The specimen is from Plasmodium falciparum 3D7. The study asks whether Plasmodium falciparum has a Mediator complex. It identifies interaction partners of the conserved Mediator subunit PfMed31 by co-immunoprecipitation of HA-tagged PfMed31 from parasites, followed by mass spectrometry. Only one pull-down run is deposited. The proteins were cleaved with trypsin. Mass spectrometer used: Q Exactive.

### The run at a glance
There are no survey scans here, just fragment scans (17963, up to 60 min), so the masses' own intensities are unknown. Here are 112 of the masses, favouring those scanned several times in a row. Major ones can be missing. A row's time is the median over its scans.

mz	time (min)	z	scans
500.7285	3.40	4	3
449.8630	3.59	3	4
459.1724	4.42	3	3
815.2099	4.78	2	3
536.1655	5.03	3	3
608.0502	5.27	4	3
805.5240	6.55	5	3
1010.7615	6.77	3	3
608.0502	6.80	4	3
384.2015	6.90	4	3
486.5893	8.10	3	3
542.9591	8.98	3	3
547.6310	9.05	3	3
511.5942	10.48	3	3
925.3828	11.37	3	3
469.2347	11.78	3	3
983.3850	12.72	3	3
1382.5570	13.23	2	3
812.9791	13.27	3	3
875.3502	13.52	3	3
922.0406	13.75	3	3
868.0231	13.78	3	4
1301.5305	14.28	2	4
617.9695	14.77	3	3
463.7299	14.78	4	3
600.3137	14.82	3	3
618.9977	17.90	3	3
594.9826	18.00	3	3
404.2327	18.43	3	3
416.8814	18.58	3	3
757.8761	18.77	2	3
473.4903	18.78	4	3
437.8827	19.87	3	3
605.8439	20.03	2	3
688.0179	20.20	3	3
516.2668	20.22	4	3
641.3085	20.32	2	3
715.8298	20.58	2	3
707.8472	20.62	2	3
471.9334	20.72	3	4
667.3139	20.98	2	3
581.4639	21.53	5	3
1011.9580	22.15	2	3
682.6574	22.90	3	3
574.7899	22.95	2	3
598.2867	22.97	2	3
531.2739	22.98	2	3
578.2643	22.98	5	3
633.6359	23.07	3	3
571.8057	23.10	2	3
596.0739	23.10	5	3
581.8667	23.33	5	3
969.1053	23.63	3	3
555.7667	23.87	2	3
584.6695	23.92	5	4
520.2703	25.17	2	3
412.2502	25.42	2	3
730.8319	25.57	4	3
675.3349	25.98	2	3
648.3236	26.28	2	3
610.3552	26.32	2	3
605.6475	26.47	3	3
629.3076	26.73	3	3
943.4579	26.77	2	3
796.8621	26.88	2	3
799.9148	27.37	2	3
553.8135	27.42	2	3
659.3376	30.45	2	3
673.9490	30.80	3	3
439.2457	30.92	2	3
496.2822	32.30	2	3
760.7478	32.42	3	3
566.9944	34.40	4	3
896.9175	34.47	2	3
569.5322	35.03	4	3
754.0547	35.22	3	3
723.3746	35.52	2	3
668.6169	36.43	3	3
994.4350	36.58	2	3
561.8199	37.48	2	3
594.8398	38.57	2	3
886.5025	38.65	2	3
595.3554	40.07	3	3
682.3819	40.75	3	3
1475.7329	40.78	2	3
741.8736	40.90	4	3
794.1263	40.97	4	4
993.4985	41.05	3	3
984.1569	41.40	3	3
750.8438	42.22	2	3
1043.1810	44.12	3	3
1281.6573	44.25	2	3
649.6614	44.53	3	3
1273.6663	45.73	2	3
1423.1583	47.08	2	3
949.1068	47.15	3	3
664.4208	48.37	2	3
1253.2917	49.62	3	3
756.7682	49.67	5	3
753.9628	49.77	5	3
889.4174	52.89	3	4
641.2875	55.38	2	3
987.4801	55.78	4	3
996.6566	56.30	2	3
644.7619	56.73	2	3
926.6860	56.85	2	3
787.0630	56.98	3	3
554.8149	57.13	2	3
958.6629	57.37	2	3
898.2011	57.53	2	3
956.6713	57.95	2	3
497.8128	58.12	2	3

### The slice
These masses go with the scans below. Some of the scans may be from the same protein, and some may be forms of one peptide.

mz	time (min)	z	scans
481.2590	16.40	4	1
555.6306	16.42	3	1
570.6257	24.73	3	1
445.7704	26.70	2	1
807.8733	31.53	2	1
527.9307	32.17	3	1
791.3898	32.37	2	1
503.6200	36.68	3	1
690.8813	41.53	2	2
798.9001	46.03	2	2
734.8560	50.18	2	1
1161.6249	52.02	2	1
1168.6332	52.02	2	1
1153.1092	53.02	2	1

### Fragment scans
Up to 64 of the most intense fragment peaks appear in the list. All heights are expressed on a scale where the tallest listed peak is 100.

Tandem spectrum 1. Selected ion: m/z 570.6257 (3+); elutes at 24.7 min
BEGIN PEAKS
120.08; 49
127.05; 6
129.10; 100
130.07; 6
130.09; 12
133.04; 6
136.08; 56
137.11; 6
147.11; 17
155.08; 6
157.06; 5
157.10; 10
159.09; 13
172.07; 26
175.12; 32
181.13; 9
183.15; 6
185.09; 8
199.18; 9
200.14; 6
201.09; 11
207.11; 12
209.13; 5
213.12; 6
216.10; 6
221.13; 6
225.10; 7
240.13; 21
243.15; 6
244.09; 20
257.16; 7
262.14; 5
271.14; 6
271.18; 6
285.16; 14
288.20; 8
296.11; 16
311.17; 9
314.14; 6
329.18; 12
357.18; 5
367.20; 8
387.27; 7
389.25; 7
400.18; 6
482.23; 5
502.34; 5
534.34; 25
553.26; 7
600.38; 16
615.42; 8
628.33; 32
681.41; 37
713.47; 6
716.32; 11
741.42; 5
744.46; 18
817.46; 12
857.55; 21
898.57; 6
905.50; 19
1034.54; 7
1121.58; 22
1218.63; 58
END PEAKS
Candidate: KEAYPSESHFFVLR
Confidence: 99%
Marked peaks:
175.12 → y1+
288.20 → y2+
387.27 → y3+
534.34 → y4+
681.41 → y5+
905.50 → y7+
1034.54 → y8+
1121.58 → y9+
1218.63 → y10+
329.18 → b3+
271.18 → y2-NH3+
240.13 → b2-H2O+
311.17 → b3-H2O+
314.14 → internal PSE
120.08 → immonium F
136.08 → immonium Y

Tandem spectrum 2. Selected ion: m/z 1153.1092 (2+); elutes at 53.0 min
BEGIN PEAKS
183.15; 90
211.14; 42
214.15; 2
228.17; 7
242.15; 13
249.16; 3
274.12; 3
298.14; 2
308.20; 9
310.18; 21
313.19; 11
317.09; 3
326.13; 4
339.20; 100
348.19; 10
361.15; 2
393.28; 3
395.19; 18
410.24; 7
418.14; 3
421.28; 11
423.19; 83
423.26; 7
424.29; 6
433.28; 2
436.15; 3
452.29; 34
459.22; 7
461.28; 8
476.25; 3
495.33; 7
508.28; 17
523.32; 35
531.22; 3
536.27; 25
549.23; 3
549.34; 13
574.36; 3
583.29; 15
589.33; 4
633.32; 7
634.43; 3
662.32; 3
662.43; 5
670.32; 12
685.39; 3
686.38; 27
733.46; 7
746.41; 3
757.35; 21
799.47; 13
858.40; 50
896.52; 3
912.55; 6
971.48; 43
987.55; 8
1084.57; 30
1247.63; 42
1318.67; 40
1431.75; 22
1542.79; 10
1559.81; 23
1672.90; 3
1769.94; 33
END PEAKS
Candidate: [-17.0265]-QDVPLPIQLAYLITSSC[+57.0215]IYK
Confidence: 99%
Marked peaks:
310.18 → y2+
423.26 → y3+
583.29 → y4+
670.32 → y5+
757.35 → y6+
858.40 → y7+
971.48 → y8+
1084.57 → y9+
1247.63 → y10+
1318.67 → y11+
1431.75 → y12+
1559.81 → y13+
1672.90 → y14+
1769.94 → y15+
326.13 → b3+
423.19 → b4+
536.27 → b5+
633.32 → b6+
746.41 → b7+
987.55 → b9+
1542.79 → y13-NH3+
298.14 → a3+
395.19 → a4+
508.28 → a5+
183.15 → internal PL-CO
211.14 → internal PL
214.15 → internal IQ-CO
242.15 → internal IQ
274.12 → internal C[+57.0215]I
308.20 → internal PLP
313.19 → internal QLA
339.20 → internal PIQ
348.19 → internal LAY
361.15 → internal SC[+57.0215]I
421.28 → internal PLPI
436.15 → internal TSSC[+57.0215]
452.29 → internal LPIQ
461.28 → internal LAYL
476.25 → internal QLAY
523.32 → internal PIQLA
549.34 → internal PLPIQ
662.43 → internal PLPIQL
686.38 → internal PIQLAY

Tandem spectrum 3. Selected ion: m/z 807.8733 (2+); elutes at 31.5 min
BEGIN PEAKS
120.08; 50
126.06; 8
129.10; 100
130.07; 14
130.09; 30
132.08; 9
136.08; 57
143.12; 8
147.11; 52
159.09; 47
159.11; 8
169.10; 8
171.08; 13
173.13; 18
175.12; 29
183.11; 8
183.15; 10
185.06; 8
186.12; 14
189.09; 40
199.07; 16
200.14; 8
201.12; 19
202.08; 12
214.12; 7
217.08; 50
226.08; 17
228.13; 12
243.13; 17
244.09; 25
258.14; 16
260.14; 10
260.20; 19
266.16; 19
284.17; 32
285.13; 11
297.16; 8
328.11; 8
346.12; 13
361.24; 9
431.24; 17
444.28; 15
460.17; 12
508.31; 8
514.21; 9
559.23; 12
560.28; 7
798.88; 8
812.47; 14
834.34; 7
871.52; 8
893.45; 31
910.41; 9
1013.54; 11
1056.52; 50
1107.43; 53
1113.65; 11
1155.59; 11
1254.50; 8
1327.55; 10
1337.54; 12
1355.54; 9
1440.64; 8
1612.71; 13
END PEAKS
Candidate: SEENVYGYLEFHK
Confidence: 99%
Marked peaks:
147.11 → y1+
284.17 → y2+
431.24 → y3+
560.28 → y4+
893.45 → y7+
1056.52 → y8+
1155.59 → y9+
217.08 → b2+
346.12 → b3+
460.17 → b4+
559.23 → b5+
129.10 → y1-H2O+
130.09 → y1-NH3+
266.16 → y2-H2O+
199.07 → b2-H2O+
328.11 → b3-H2O+
189.09 → a2+
186.12 → internal NV-CO
214.12 → internal NV
226.08 → internal EN-H2O
243.13 → internal LE
244.09 → internal EN
285.13 → internal FH
120.08 → immonium F
136.08 → immonium Y

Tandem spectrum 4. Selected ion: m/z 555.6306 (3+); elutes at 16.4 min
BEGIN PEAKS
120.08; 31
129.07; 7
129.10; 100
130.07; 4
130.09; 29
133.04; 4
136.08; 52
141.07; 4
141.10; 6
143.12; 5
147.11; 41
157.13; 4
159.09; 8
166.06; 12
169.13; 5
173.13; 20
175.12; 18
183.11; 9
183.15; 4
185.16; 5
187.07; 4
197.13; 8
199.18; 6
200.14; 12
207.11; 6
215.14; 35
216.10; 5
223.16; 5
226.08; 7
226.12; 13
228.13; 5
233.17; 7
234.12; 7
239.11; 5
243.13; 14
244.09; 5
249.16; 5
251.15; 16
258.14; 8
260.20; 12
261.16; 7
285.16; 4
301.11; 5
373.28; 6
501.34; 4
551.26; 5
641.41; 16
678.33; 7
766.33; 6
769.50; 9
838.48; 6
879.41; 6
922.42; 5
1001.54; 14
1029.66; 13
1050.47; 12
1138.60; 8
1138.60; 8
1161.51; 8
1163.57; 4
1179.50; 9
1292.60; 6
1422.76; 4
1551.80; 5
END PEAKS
Candidate: IENGLHYEAHQLIK
Confidence: 99%
Marked peaks:
147.11 → y1+
260.20 → y2+
373.28 → y3+
501.34 → y4+
838.48 → y7+
1001.54 → y8+
1138.60 → y9+
1551.80 → y13+
243.13 → b2+
1292.60 → b11+
129.10 → y1-H2O+
130.09 → y1-NH3+
215.14 → a2+
285.16 → internal NGL
301.11 → internal ENG
136.08 → immonium Y

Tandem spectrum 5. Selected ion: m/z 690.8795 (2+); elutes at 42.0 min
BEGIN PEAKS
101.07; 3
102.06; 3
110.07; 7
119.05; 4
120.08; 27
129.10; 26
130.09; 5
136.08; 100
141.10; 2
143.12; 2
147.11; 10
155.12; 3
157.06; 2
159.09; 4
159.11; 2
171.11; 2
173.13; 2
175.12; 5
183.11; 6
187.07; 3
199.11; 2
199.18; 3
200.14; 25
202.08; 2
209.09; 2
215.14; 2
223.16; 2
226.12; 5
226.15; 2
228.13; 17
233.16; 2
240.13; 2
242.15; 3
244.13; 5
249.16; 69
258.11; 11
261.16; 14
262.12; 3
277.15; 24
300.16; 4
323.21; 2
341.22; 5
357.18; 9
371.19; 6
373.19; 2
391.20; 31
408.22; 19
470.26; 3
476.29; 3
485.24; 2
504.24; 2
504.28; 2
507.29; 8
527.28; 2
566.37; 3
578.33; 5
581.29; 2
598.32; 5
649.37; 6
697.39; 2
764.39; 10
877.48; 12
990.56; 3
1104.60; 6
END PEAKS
Candidate: YINIIDAAVFNK
Confidence: 99%
Marked peaks:
147.11 → y1+
261.16 → y2+
408.22 → y3+
507.29 → y4+
578.33 → y5+
649.37 → y6+
764.39 → y7+
877.48 → y8+
990.56 → y9+
1104.60 → y10+
277.15 → b2+
391.20 → b3+
504.28 → b4+
129.10 → y1-H2O+
130.09 → y1-NH3+
244.13 → y2-NH3+
373.19 → b3-H2O+
249.16 → a2+
476.29 → a4+
143.12 → internal AV-CO
171.11 → internal AV
187.07 → internal DA
200.14 → internal IN-CO
228.13 → internal IN
242.15 → internal AAV
258.11 → internal DAA
262.12 → internal FN
300.16 → internal IDA
341.22 → internal INI
357.18 → internal DAAV
371.19 → internal IDAA
120.08 → immonium F
136.08 → immonium Y

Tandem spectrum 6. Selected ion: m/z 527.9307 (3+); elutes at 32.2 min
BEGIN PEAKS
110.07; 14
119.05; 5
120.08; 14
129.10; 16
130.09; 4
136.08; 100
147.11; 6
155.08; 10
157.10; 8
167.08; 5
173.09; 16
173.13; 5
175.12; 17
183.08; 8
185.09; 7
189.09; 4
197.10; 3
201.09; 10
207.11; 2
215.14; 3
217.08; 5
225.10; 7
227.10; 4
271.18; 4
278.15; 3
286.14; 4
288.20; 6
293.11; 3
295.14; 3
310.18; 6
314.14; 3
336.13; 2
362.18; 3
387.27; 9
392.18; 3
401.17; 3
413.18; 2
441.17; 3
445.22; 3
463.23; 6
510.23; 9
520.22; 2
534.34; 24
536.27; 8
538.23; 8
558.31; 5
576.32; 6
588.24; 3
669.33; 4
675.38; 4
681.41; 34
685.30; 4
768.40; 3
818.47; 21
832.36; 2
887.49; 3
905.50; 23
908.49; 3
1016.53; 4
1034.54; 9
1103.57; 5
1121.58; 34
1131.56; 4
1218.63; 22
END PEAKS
Against scan 1, the neutral mass is about 128.09 Da lighter. Shared peaks include that scan's y2+, y3+, y4+, y5+, y7+, y8+, y9+ and y10+.
Candidate: EAYPSESHFFVLR
Confidence: 90%
Marked peaks:
175.12 → y1+
288.20 → y2+
387.27 → y3+
534.34 → y4+
681.41 → y5+
818.47 → y6+
905.50 → y7+
1034.54 → y8+
1121.58 → y9+
1218.63 → y10+
201.09 → b2+
271.18 → y2-NH3+
887.49 → y7-H2O+
1016.53 → y8-H2O+
1103.57 → y9-H2O+
183.08 → b2-H2O+
173.09 → a2+
157.10 → internal PS-CO
167.08 → internal PS-H2O
185.09 → internal PS
189.09 → internal SE-CO
197.10 → internal SH-CO
217.08 → internal SE
225.10 → internal SH
295.14 → internal FF
314.14 → internal PSE
401.17 → internal PSES
441.17 → internal SESH
538.23 → internal PSESH
685.30 → internal PSESHF
110.07 → immonium H
120.08 → immonium F
136.08 → immonium Y

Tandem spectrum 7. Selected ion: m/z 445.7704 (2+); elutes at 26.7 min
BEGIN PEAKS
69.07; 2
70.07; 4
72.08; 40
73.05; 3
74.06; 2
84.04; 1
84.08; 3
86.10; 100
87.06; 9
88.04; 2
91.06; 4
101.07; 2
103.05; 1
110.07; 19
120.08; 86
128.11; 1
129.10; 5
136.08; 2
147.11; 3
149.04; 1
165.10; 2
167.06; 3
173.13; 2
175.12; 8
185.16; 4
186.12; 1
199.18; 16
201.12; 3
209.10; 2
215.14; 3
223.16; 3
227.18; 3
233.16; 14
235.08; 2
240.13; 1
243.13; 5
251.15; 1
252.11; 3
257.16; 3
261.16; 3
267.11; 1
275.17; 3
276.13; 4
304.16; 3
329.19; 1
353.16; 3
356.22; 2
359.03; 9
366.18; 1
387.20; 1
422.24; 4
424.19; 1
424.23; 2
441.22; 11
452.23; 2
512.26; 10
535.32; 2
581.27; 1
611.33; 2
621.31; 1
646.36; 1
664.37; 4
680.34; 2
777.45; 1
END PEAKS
Candidate: IIEIFQK
Confidence: 99%
Marked peaks:
147.11 → y1+
275.17 → y2+
422.24 → y3+
535.32 → y4+
664.37 → y5+
777.45 → y6+
227.18 → b2+
356.22 → b3+
129.10 → y1-H2O+
257.16 → y2-H2O+
646.36 → y5-H2O+
199.18 → a2+
215.14 → internal IE-CO
233.16 → internal IF-CO
243.13 → internal IE
261.16 → internal IF
276.13 → internal FQ
84.04 → immonium E-H2O
84.08 → immonium K-NH3
86.10 → immonium L/I
101.07 → immonium Q
120.08 → immonium F

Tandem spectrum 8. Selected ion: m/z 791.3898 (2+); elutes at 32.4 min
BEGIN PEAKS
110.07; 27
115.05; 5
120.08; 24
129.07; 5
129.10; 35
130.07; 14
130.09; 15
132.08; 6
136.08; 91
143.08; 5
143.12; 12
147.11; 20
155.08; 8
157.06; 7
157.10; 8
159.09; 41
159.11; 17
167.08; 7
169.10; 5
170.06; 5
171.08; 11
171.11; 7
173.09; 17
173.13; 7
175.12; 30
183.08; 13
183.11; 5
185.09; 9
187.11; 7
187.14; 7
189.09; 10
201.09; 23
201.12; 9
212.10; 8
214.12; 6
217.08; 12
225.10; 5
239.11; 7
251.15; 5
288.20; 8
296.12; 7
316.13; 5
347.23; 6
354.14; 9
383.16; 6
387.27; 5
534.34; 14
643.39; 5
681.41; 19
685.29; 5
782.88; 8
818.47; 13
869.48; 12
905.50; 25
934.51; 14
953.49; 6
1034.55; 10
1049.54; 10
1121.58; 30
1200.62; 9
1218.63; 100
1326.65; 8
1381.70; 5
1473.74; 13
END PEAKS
Same neutral mass as scan 6, at another charge and at about the same time. Recurring here: scan 6's y3+, y4+, y5+, y6+, y7+, y8+, y9+ and y10+.
Candidate: EAYPSESHFFVLR
Confidence: 99%
Marked peaks:
175.12 → y1+
288.20 → y2+
387.27 → y3+
534.34 → y4+
681.41 → y5+
818.47 → y6+
905.50 → y7+
1034.55 → y8+
1121.58 → y9+
1218.63 → y10+
1381.70 → y11+
201.09 → b2+
1200.62 → y10-H2O+
183.08 → b2-H2O+
173.09 → a2+
782.88 → parent-NH3++
157.10 → internal PS-CO
167.08 → internal PS-H2O
185.09 → internal PS
189.09 → internal SE-CO
217.08 → internal SE
225.10 → internal SH
354.14 → internal ESH
685.29 → internal PSESHF
110.07 → immonium H
120.08 → immonium F
136.08 → immonium Y

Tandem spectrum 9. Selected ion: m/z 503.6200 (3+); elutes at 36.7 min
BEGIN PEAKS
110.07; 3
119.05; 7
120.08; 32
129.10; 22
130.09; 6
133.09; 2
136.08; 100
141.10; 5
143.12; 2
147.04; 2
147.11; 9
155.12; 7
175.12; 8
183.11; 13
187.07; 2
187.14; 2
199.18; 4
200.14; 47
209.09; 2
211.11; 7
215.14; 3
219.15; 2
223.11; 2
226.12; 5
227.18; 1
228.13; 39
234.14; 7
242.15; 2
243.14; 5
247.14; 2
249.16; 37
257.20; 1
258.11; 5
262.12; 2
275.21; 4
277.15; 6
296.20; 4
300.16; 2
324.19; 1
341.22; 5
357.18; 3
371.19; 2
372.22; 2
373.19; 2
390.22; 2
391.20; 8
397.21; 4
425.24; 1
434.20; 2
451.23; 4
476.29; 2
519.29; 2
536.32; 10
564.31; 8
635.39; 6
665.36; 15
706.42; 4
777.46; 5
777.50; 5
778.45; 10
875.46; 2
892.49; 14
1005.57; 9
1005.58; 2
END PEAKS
Against scan 5, this peptide measures about 128.09 Da heavier. The peaks in common include scan 5's b2+, b3+ and y1+. Shifted by that mass: that scan's y3+ to 536.32 (y4+ here), y4+ to 635.39 (y5+ here), y5+ to 706.42 (y6+ here), y6+ to 777.46 (y7+ here), y7+ to 892.49 (y8+ here).
Candidate: YINIIDAAVFNKK
Confidence: 99%
Marked peaks:
147.11 → y1+
275.21 → y2+
536.32 → y4+
635.39 → y5+
706.42 → y6+
777.46 → y7+
892.49 → y8+
1005.57 → y9+
277.15 → b2+
391.20 → b3+
129.10 → y1-H2O+
130.09 → y1-NH3+
257.20 → y2-H2O+
372.22 → y3-NH3+
519.29 → y4-NH3+
875.46 → y8-NH3+
373.19 → b3-H2O+
249.16 → a2+
187.07 → internal DA
199.18 → internal II-CO
200.14 → internal IN-CO
219.15 → internal VF-CO
227.18 → internal II
228.13 → internal IN
242.15 → internal AAV
243.14 → internal NK
247.14 → internal VF
258.11 → internal DAA
262.12 → internal FN
300.16 → internal IDA
341.22 → internal INI
357.18 → internal DAAV
371.19 → internal IDAA
390.22 → internal FNK
120.08 → immonium F
136.08 → immonium Y

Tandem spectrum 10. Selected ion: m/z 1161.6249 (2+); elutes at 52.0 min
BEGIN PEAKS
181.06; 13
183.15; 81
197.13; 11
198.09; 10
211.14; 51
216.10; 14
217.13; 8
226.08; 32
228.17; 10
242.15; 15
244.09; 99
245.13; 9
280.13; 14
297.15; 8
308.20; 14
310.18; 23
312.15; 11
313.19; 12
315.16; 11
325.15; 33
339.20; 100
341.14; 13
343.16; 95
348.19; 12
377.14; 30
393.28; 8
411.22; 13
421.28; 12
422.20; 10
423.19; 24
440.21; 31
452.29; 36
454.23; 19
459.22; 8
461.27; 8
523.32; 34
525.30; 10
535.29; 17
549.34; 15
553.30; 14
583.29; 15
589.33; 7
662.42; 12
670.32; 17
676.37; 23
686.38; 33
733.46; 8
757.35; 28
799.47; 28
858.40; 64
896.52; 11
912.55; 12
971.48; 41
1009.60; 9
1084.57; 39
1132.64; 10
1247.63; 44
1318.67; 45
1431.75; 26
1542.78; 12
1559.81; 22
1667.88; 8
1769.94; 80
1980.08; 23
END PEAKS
Against scan 2, the neutral mass is about 17.03 Da heavier. Shared peaks include scan 2's y7+, y8+, y9+, y10+, y11+, y12+, y13+ and y15+. Shifted by that mass: scan 2's b3+ to 343.16, b4+ to 440.21, b5+ to 553.30.
Candidate: QDVPLPIQLAYLITSSC[+57.0215]IYK
Confidence: 99%
Marked peaks:
310.18 → y2+
583.29 → y4+
670.32 → y5+
757.35 → y6+
858.40 → y7+
971.48 → y8+
1084.57 → y9+
1247.63 → y10+
1318.67 → y11+
1431.75 → y12+
1559.81 → y13+
1769.94 → y15+
1980.08 → y17+
244.09 → b2+
343.16 → b3+
440.21 → b4+
553.30 → b5+
1542.78 → y13-NH3+
226.08 → b2-H2O+
325.15 → b3-H2O+
422.20 → b4-H2O+
423.19 → b4-NH3+
535.29 → b5-H2O+
216.10 → a2+
315.16 → a3+
525.30 → a5+
183.15 → internal PL-CO
197.13 → internal VP
211.14 → internal PL
242.15 → internal IQ
308.20 → internal PLP
312.15 → internal DVP
313.19 → internal QLA
339.20 → internal PIQ
348.19 → internal LAY
421.28 → internal PLPI
452.29 → internal LPIQ
461.27 → internal LAYL
523.32 → internal PIQLA
549.34 → internal PLPIQ
662.42 → internal PLPIQL
686.38 → internal PIQLAY

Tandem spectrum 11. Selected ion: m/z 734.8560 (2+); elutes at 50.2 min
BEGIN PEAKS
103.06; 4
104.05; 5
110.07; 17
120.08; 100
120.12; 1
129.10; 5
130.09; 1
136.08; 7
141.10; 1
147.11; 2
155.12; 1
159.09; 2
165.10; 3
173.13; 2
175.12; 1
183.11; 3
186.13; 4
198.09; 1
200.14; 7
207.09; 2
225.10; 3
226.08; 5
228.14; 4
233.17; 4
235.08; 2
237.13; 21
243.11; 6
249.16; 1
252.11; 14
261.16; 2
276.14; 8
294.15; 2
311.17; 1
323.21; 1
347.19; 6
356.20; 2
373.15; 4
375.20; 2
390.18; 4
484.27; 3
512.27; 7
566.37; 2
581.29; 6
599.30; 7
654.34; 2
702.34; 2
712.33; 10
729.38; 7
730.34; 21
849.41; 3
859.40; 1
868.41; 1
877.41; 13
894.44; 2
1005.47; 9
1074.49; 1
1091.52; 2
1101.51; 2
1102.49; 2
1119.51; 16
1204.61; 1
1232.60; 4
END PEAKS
Candidate: HNLFSMFQNIFA
Confidence: 99%
Marked peaks:
237.13 → y2+
252.11 → b2+
512.27 → b4+
599.30 → b5+
730.34 → b6+
877.41 → b7+
1005.47 → b8+
1119.51 → b9+
1232.60 → b10+
235.08 → b2-NH3+
347.19 → b3-H2O+
581.29 → b5-H2O+
712.33 → b6-H2O+
859.40 → b7-H2O+
1101.51 → b9-H2O+
1102.49 → b9-NH3+
484.27 → a4+
702.34 → a6+
849.41 → a7+
1091.52 → a9+
1204.61 → a10+
200.14 → internal NL-CO
228.14 → internal NL
233.17 → internal LF-CO
243.11 → internal QN
261.16 → internal LF
276.14 → internal FQ
356.20 → internal QNI
375.20 → internal NLF
390.18 → internal FQN
104.05 → immonium M
110.07 → immonium H
120.08 → immonium F

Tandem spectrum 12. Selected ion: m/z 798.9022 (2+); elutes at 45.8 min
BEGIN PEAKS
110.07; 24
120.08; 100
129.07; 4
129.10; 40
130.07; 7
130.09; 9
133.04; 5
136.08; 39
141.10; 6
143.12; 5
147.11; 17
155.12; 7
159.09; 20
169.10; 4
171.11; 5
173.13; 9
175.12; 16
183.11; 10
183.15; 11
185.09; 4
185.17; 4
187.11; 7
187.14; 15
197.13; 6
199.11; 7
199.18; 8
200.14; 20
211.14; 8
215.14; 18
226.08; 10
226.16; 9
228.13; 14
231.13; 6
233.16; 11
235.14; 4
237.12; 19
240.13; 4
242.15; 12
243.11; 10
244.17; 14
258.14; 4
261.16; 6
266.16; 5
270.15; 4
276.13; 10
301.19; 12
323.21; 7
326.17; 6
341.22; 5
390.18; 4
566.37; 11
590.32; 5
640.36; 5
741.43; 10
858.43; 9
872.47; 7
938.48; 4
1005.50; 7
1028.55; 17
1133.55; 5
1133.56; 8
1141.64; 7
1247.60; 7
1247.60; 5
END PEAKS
Relative to scan 11, the neutral mass is about 128.09 Da heavier. Recurring here: scan 11's y2+. Moved by the same mass: that scan's b4+ to 640.36 (b5+ here), b6+ to 858.43 (b7+ here), b7+ to 1005.50 (b8+ here), b8+ to 1133.56 (b9+ here), b9+ to 1247.60 (b10+ here).
Candidate: KHNLFSMFQNIFA
Confidence: 99%
Marked peaks:
237.12 → y2+
266.16 → b2+
640.36 → b5+
858.43 → b7+
1005.50 → b8+
1133.56 → b9+
1247.60 → b10+
390.18 → internal FQN
110.07 → immonium H
120.08 → immonium F

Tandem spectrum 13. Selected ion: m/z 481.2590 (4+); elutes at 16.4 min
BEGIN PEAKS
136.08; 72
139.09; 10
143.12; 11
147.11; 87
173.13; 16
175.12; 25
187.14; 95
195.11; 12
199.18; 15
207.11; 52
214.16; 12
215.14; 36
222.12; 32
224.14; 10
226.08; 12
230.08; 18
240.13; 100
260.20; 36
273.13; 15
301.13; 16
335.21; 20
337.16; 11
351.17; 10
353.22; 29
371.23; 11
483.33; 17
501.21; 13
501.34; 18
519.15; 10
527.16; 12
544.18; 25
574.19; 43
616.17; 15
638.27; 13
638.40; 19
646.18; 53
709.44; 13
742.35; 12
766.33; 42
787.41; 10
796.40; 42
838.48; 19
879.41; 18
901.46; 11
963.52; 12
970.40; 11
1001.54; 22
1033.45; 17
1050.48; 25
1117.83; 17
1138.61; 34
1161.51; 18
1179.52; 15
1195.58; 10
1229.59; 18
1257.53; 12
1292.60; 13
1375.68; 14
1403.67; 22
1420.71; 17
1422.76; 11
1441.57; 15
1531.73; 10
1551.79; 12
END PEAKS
Against scan 4, this peptide measures about 257.14 Da heavier. Recurring here: that scan's y1+, y2+, y4+, y7+, y8+, y9+ and y13+.
Candidate: EKIENGLHYEAHQLIK
Confidence: 99%
Marked peaks:
147.11 → y1+
260.20 → y2+
187.14 → y3++
501.34 → y4+
638.40 → y5+
709.44 → y6+
838.48 → y7+
1001.54 → y8+
1138.61 → y9+
1422.76 → y12+
1551.79 → y13+
371.23 → b3+
483.33 → y4-H2O+
240.13 → b2-H2O+
353.22 → b3-H2O+
1195.58 → b10-H2O+
1403.67 → b12-H2O+
1531.73 → b13-H2O+
273.13 → internal HY-CO
301.13 → internal HY
337.16 → internal AHQ
501.21 → internal HYEA
136.08 → immonium Y

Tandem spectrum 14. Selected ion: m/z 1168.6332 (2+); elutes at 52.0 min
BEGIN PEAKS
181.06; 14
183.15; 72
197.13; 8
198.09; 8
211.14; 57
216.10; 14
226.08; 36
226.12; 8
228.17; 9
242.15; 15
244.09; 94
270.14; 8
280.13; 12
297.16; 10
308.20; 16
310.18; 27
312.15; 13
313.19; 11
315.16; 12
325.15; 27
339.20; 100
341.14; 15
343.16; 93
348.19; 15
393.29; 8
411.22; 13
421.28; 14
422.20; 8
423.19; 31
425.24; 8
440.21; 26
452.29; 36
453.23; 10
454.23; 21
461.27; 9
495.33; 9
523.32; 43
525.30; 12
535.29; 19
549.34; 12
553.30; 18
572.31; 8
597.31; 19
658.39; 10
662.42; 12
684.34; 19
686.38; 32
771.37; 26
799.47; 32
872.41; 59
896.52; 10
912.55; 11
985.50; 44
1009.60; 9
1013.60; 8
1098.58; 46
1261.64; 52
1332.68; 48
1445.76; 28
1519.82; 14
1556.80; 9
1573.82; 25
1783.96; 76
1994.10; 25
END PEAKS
Compared with scan 10, the neutral mass is about 14.02 Da heavier. The peaks in common include that scan's b2+, b3+, b4+, b5+ and y2+. Moved by the same mass: scan 10's y4+ to 597.31, y5+ to 684.34, y6+ to 771.37, y7+ to 872.41, y8+ to 985.50.
Candidate: QDVPLPIQLAYLITSSC[+71.0371]IYK
Confidence: 75%
Other possibilities: anything else - 25%
Marked peaks:
310.18 → y2+
597.31 → y4+
684.34 → y5+
771.37 → y6+
872.41 → y7+
985.50 → y8+
1098.58 → y9+
1261.64 → y10+
1332.68 → y11+
1445.76 → y12+
1573.82 → y13+
1783.96 → y15+
1994.10 → y17+
244.09 → b2+
343.16 → b3+
440.21 → b4+
553.30 → b5+
1556.80 → y13-NH3+
226.08 → b2-H2O+
325.15 → b3-H2O+
422.20 → b4-H2O+
423.19 → b4-NH3+
535.29 → b5-H2O+
216.10 → a2+
315.16 → a3+
525.30 → a5+
183.15 → internal PL-CO
197.13 → internal VP
211.14 → internal PL
242.15 → internal IQ
308.20 → internal PLP
312.15 → internal DVP
313.19 → internal QLA
339.20 → internal PIQ
348.19 → internal LAY
421.28 → internal PLPI
425.24 → internal DVPL
452.29 → internal LPIQ
461.27 → internal LAYL
523.32 → internal PIQLA
549.34 → internal PLPIQ
662.42 → internal PLPIQL
686.38 → internal PIQLAY

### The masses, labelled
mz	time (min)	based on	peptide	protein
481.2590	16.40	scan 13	EKIENGLHYEAHQLIK	Uncharacterized protein (Q8IL82)
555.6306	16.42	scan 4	IENGLHYEAHQLIK	Uncharacterized protein (Q8IL82)
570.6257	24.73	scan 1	KEAYPSESHFFVLR	Uncharacterized protein (Q8IL82)
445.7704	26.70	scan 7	IIEIFQK	Uncharacterized protein (Q8IL82)
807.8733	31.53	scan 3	SEENVYGYLEFHK	Uncharacterized protein (Q8IL82)
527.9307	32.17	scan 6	EAYPSESHFFVLR	Uncharacterized protein (Q8IL82)
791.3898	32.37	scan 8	EAYPSESHFFVLR	Uncharacterized protein (Q8IL82)
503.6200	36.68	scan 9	YINIIDAAVFNKK	Uncharacterized protein (Q8IL82)
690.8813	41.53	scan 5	YINIIDAAVFNK	Uncharacterized protein (Q8IL82)
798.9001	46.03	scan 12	KHNLFSMFQNIFA	Uncharacterized protein (Q8IL82)
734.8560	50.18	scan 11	HNLFSMFQNIFA	Uncharacterized protein (Q8IL82)
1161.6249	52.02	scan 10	QDVPLPIQLAYLITSSC[+57.0215]IYK	Uncharacterized protein (Q8IL82)
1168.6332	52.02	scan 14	QDVPLPIQLAYLITSSC[+71.0371]IYK (uncertain)	Uncharacterized protein (Q8IL82), if the peptide is right
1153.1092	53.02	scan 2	[-17.0265]-QDVPLPIQLAYLITSSC[+57.0215]IYK	Uncharacterized protein (Q8IL82)

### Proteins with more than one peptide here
- Scans 1, 2, 3, 4, 5, 6, 7, 8, 9, 10, 11, 12 and 13: 11 peptides of Uncharacterized protein (PF3D7_1438600, Q8IL82). These scans cover residues 14-29, 90-96, 118-130, 167-180, 208-227 and 252-277 of its 277 residues. Scan 14 may belong here too.